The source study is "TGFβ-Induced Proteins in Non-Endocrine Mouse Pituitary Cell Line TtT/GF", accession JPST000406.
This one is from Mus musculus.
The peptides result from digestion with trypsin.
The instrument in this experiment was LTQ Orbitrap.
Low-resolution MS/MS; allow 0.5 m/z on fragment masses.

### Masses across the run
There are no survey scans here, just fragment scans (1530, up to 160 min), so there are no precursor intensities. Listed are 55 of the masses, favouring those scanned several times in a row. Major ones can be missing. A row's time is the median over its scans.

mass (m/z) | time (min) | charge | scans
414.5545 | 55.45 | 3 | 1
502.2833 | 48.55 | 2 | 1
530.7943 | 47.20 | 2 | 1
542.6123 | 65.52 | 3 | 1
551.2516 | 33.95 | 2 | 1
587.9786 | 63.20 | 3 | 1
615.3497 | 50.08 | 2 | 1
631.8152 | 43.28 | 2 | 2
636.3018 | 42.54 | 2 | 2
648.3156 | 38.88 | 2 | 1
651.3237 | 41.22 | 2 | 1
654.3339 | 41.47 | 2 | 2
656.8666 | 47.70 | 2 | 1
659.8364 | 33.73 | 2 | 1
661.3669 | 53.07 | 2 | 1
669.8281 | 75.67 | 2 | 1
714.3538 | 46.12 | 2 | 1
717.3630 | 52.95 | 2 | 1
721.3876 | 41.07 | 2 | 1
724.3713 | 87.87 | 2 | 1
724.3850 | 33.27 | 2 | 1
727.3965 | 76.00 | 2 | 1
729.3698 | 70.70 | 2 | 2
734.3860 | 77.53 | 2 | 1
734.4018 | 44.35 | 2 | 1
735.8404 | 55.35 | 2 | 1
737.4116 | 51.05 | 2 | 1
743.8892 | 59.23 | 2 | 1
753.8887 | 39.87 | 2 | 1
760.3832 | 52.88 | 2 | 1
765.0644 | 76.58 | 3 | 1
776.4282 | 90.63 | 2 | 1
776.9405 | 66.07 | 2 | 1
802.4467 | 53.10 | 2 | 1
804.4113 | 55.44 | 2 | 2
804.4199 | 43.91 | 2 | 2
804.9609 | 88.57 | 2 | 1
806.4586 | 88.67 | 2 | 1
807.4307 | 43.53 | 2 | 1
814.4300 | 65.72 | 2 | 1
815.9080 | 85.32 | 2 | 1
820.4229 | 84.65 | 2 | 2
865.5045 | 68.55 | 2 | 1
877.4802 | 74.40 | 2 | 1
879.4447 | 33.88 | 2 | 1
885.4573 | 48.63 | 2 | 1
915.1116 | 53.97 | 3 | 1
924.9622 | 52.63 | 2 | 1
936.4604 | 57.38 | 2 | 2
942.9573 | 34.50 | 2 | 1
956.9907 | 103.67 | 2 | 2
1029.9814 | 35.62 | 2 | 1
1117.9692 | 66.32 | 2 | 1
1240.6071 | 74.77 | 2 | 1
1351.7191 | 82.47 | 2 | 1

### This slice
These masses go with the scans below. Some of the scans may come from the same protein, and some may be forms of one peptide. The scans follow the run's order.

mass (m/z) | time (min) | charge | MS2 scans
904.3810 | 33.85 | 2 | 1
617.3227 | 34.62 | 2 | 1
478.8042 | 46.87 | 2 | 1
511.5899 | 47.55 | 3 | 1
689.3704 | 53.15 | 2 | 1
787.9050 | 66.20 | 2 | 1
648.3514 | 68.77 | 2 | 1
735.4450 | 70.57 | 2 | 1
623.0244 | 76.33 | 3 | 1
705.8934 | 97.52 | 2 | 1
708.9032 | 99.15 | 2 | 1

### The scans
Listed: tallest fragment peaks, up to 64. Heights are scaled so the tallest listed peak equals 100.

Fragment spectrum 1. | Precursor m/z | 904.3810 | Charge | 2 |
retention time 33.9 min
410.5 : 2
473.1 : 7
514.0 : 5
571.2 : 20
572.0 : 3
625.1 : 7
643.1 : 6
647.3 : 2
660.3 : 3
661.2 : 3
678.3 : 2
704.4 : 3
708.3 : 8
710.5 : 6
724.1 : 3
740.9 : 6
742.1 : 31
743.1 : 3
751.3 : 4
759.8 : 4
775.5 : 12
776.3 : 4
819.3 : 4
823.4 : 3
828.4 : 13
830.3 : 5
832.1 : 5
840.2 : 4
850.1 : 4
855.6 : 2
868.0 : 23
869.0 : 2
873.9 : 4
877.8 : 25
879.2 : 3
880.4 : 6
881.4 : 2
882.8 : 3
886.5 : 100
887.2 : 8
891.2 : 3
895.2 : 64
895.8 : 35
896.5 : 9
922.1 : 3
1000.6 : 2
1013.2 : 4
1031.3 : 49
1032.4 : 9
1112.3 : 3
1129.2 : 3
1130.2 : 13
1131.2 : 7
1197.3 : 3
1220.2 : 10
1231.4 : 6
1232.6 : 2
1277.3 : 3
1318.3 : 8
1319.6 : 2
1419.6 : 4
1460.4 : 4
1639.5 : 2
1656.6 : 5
Annotated peaks:
y5	514.0
y6 +G	571.2
y7 +H	708.3
y8 +C[Carbamidomethyl]	868.0
y9 +Y	1031.3
y10 +V	1130.2
y11 +T	1231.4
y12 +S	1318.3
y13 +T	1419.6
y14++ +M	775.5
y15++ +E	840.2
b6	678.3
b15++	828.4
y8-H2O	850.1
y9-H2O	1013.2
y10-H2O	1112.3
b4-NH3	473.1
b8-H2O	922.1
b10-NH3	1220.2
b11-NH3	1277.3
prec-H2O++	895.2
y6 iso1	572.0
y8 iso1	869.0
y9 iso1	1032.4
y10 iso1	1131.2
y11 iso1	1232.6
Peptide candidates:
  QEMTSTVYC[Carbamidomethyl]HGGGSC[Carbamidomethyl]K[Label:13C(6)] (very strong, 99%)
From: Unconventional myosin-X (Myo10, F8VQB6)

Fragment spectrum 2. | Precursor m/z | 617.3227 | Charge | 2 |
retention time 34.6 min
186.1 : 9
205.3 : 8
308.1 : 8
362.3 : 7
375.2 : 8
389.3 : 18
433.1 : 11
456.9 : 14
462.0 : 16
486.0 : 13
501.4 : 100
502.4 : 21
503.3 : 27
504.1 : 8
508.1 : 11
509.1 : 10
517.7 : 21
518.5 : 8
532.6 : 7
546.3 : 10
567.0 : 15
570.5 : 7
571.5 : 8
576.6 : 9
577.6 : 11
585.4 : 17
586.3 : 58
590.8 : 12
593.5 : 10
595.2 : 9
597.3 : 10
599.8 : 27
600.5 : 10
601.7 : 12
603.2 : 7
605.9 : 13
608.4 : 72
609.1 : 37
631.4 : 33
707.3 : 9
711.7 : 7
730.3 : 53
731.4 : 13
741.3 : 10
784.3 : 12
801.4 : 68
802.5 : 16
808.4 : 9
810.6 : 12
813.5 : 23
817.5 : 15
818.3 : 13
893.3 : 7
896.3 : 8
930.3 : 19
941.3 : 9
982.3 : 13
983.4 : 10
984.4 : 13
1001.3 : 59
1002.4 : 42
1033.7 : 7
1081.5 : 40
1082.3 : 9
Annotated peaks:
y3 +HVK[Label:13C(6)]	389.3
y4 +N	503.3
y5 +Q	631.4
y6 +V	730.3
y7 +A	801.4
y8 +E	930.3
y9 +A	1001.3
y9++	501.4
y10++ +M	567.0
b4	433.1
b6 +AV	603.2
b9 +QNH	982.3
b10 +V	1081.5
y7-NH3	784.3
b6-H2O	585.4
b5-H2O or y4-NH3	486.0
prec-H2O++	608.4
prec-NH3++	609.1
y7 iso1	802.5
b9 iso1	983.4
y9 iso1	1002.4
b10 iso1	1082.3
Peptide candidates:
  TMAEAVQNHVK[Label:13C(6)] (very strong, 99%)
From: Thioredoxin reductase 2, mitochondrial (Txnrd2, Q9JLT4)

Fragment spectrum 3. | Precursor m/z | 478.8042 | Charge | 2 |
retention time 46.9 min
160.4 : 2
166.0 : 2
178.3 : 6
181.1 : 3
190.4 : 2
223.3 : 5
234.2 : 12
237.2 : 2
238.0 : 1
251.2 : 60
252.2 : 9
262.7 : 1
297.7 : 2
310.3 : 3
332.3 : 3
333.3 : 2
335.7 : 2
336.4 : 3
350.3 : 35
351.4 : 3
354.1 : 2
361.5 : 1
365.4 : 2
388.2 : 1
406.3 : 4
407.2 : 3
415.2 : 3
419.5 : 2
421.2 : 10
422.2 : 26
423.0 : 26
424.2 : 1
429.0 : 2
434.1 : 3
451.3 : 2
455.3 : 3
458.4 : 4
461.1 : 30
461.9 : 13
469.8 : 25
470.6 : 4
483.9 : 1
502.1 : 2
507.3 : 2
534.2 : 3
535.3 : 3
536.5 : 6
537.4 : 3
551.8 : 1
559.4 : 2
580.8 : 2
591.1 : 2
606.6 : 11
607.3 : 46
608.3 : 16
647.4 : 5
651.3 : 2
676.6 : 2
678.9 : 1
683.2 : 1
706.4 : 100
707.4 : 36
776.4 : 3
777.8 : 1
Annotated peaks:
y1 +R[Label:13C(6)]	181.1
y5	607.3
y6 +V	706.4
y7++ +H	422.2
b2 +LH	251.2
b3 +V	350.3
b4 +A	421.2
b5 +I	534.2
b6 +L	647.4
b7 +E	776.4
prec-H2O++	469.8
b3 iso1	351.4
y5 iso1	608.3
y6 iso1	707.4
Peptide candidates:
  LHVAILER[Label:13C(6)] (very strong, 99%)
From: Plectin (Plec, Q9QXS1)

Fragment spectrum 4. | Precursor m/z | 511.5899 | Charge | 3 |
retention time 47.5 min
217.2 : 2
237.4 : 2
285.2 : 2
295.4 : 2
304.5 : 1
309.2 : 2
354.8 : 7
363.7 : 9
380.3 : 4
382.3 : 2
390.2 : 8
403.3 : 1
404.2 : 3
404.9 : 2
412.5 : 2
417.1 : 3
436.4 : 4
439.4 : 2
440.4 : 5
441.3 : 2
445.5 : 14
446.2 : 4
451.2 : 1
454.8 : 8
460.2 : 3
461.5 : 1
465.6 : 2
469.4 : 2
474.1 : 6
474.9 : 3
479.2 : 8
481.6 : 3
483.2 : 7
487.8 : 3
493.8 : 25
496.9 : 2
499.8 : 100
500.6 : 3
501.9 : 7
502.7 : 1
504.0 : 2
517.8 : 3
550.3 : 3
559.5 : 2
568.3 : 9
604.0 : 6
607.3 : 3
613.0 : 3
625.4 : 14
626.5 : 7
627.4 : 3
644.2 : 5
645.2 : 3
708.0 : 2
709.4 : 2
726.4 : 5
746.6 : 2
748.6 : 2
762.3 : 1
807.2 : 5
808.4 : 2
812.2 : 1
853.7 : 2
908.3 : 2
Annotated peaks:
y3 +VGK[Label:13C(6)]	309.2
y4 +A	380.3
y6 +ST	568.3
y7 +G	625.4
y8 +T	726.4
y8++	363.7
y9++ +Y	445.5
b5	644.2
b6 +Y	807.2
b7 +T	908.3
b7++	454.8
b8++ +G	483.2
y6-H2O	550.3
y7 iso1	626.5
b5 iso1	645.2
b6 iso1	808.4
Peptide candidates:
  FDHIMYTGSTAVGK[Label:13C(6)] (very strong, 99%)
From: Aldehyde dehydrogenase, dimeric NADP-preferring (Aldh3a1, P47739)

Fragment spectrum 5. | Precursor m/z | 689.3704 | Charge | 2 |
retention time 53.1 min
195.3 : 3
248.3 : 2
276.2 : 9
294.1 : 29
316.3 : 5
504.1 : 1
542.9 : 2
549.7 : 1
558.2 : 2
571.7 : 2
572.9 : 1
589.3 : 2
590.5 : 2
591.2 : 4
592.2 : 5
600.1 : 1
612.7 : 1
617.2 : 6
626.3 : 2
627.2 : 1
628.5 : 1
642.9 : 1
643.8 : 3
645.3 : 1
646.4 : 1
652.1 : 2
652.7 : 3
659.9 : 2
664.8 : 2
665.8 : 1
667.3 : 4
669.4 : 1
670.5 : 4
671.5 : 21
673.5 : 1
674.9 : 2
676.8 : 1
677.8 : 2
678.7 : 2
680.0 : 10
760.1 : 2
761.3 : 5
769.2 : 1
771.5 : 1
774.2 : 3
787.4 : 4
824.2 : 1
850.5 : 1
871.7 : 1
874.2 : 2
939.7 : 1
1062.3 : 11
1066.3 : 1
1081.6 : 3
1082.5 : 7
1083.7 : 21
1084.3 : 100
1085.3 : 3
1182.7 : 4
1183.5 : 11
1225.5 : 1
Annotated peaks:
y2 +YK[Label:13C(6)]	316.3
y4 +C[Carbamidomethyl]D	591.2
y6 +AV	761.3
y7 +I	874.2
y9 +PL	1084.3
y10 +V	1183.5
y10++	592.2
b3 +GHV	294.1
b6 +PLI	617.2
b8 +AV	787.4
b10 +C[Carbamidomethyl]D	1062.3
b3-H2O	276.2
b7-H2O	670.5
prec-H2O++	680.0
y9 iso1	1085.3
Peptide candidates:
  GHVPLIAVC[Carbamidomethyl]DYK[Label:13C(6)] (very strong, 99%)
From: Plectin (Plec, Q9QXS1)

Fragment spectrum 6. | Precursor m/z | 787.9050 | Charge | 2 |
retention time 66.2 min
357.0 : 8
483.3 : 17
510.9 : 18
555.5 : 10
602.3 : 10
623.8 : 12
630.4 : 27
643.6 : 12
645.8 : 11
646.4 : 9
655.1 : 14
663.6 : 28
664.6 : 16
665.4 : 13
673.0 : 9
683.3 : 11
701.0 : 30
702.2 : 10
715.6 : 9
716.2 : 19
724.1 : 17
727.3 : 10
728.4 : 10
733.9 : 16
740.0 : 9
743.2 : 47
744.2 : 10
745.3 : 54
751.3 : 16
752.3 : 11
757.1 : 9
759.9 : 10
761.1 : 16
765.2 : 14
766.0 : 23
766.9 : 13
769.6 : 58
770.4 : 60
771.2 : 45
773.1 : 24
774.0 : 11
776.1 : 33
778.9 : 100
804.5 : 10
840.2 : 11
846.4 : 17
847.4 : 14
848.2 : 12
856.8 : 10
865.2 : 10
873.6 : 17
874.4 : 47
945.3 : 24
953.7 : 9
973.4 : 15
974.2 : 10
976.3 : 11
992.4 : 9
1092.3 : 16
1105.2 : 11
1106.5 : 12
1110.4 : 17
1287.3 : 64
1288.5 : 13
Annotated peaks:
y4	483.3
y5 +F	630.4
y6 +L	743.2
y7 +M	874.4
y8 +V	973.4
y9 +H	1110.4
b5	602.3
b8 +VML	945.3
b9 +F	1092.3
prec-H2O++	778.9
y6 iso1	744.2
Peptide candidates:
  TFTDHVMLFTQTK[Label:13C(6)] (very strong, 99%)
From: Probable ATP-dependent RNA helicase DDX27 (Ddx27, Q921N6)

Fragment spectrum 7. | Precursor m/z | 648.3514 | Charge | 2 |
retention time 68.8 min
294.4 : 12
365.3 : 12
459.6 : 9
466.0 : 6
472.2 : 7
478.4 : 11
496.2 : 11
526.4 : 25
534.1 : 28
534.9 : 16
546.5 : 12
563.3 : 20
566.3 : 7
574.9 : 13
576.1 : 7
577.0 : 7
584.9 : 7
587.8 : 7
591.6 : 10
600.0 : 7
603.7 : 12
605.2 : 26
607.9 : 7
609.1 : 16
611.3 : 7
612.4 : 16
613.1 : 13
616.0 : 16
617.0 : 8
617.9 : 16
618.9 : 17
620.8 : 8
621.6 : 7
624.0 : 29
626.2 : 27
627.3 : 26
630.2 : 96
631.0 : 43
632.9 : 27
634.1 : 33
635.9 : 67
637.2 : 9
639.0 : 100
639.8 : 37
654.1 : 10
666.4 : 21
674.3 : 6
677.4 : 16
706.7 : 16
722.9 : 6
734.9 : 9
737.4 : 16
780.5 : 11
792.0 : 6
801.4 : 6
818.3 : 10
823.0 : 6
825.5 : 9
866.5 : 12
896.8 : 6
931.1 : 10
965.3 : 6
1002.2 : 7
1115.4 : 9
Annotated peaks:
y2 +LR[Label:13C(6)]	294.4
y3 +A	365.3
y4 +I	478.4
y5 +M	609.1
y6 +G	666.4
y7 +A	737.4
y8 +E	866.5
y9 +V	965.3
y10++ +C[Carbamidomethyl]	563.3
b6	630.2
b8 +GM	818.3
b10 +IA	1002.2
b11 +L	1115.4
prec-H2O++	639.0
b6 iso1	631.0
Peptide candidates:
  AVC[Carbamidomethyl]VEAGMIALR[Label:13C(6)] (very strong, 99%)
From: 26S proteasome regulatory subunit 6A (Psmc3, O88685)

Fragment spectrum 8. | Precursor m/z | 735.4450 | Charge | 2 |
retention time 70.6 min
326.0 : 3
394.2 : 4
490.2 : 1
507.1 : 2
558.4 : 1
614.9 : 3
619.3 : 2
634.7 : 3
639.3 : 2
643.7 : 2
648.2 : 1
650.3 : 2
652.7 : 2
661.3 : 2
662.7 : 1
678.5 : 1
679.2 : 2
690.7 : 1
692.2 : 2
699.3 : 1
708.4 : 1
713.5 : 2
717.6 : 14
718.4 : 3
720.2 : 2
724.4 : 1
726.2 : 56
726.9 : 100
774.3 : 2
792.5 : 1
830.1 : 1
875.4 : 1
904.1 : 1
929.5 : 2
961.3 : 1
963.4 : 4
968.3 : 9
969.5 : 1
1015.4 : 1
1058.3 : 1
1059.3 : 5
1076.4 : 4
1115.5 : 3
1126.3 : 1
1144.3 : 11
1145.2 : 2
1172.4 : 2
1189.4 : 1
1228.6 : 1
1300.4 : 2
Annotated peaks:
y6	679.2
y10	1115.5
y11++ +L	614.9
b9	963.4
b10 +I	1076.4
b10-NH3	1059.3
prec-H2O++	726.2
Peptide candidates:
  QLLGEHLTAILQK[Label:13C(6)] (very strong, 99%)
From: Cullin-4A (Cul4a, Q3TCH7) (or a close relative)

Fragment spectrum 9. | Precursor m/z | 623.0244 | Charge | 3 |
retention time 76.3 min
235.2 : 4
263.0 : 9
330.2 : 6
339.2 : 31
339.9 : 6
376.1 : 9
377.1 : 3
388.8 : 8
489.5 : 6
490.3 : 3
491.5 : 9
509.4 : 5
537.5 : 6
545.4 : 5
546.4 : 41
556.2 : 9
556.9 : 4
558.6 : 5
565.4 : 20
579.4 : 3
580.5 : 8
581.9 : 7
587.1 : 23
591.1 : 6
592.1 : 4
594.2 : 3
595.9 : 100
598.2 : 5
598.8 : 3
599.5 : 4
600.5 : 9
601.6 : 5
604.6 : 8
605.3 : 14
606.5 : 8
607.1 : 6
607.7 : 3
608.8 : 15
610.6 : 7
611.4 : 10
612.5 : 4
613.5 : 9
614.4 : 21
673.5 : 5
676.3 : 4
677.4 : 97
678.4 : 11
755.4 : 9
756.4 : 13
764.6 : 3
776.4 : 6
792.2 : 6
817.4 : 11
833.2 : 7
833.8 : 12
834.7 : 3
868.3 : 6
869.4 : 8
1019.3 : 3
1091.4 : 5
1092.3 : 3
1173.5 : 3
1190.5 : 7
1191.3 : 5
Annotated peaks:
y4	509.4
y5 +A	580.5
y6 +P	677.4
y6++	339.2
y7 +V	776.4
y7++	388.8
y11++	607.1
b9++	546.4
b10++ +V	595.9
y6 iso1	678.4
Peptide candidates:
  QYLHLPPEIVPASLQR[Label:13C(6)] (strong, 90%)
From: Plectin (Plec, Q9QXS1)

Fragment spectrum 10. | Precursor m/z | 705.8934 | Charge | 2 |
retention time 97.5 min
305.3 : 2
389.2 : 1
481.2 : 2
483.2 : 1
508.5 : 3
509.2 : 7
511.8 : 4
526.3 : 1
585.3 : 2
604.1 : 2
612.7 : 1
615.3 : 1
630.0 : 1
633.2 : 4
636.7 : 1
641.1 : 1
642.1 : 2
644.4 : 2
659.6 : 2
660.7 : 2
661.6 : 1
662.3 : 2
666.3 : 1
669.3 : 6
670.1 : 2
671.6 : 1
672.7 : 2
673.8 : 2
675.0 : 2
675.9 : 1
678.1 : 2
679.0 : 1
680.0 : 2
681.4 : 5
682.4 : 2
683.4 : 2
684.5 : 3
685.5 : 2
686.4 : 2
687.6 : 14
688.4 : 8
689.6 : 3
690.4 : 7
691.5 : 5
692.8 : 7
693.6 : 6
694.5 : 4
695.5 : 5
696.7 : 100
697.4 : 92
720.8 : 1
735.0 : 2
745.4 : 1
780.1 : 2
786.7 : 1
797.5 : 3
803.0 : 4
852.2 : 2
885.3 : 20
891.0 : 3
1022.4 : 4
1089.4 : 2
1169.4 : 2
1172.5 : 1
Annotated peaks:
y3 +TGK	305.3
y8	885.3
y9++ +H	511.8
y10 +F	1169.4
y10++	585.3
b4-H2O	508.5
b4-NH3	509.2
prec-H2O++	696.7
Peptide candidates:
  QLFHPEQLITGK (very strong, 99%)
From: Tubulin alpha-1A chain (Tuba1a, P68369) (or a close relative)

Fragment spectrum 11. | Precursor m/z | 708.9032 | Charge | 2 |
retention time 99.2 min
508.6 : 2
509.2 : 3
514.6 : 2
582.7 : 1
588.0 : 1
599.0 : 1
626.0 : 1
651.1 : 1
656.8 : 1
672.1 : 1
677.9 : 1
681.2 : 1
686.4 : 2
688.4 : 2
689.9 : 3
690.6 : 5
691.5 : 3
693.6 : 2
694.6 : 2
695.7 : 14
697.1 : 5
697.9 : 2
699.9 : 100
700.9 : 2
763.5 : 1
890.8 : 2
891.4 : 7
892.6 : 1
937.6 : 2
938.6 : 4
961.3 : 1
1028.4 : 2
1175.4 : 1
Annotated peaks:
y8	891.4
b4-NH3	509.2
prec-H2O++	699.9
y8 iso1	892.6
Peptide candidates:
  QLFHPEQLITGK[Label:13C(6)] (very weak, 25%)
  something else (moderate, 75%)
From: Tubulin alpha-1A chain (Tuba1a, P68369) (or a close relative), if the peptide is right

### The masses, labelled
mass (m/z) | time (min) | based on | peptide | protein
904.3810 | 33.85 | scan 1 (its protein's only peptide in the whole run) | QEMTSTVYC[Carbamidomethyl]HGGGSC[Carbamidomethyl]K[Label:13C(6)] | Myo10 (rests on one peptide)
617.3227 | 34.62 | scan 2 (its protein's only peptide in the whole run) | TMAEAVQNHVK[Label:13C(6)] | Txnrd2 (rests on one peptide)
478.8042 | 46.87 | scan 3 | LHVAILER[Label:13C(6)] | Plec
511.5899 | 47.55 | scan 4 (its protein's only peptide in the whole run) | FDHIMYTGSTAVGK[Label:13C(6)] | Aldh3a1 (rests on one peptide)
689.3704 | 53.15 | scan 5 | GHVPLIAVC[Carbamidomethyl]DYK[Label:13C(6)] | Plec
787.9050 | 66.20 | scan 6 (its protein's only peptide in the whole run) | TFTDHVMLFTQTK[Label:13C(6)] | Ddx27 (rests on one peptide)
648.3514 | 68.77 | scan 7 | AVC[Carbamidomethyl]VEAGMIALR[Label:13C(6)] | Psmc3
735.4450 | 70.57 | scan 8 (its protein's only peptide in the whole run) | QLLGEHLTAILQK[Label:13C(6)] | Cul4a (or a close relative) (rests on one peptide)
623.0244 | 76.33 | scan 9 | QYLHLPPEIVPASLQR[Label:13C(6)] | Plec
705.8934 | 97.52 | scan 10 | QLFHPEQLITGK | Tuba1a (or a close relative)
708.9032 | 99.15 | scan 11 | QLFHPEQLITGK[Label:13C(6)] (only a guess) | Tuba1a (or a close relative), if the peptide is right

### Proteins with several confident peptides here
- Scans 3, 5 and 9: 3 peptides of Plectin (Plec, Q9QXS1). These scans cover residues 84-99, 521-528 and 950-961 of its 4691 residues.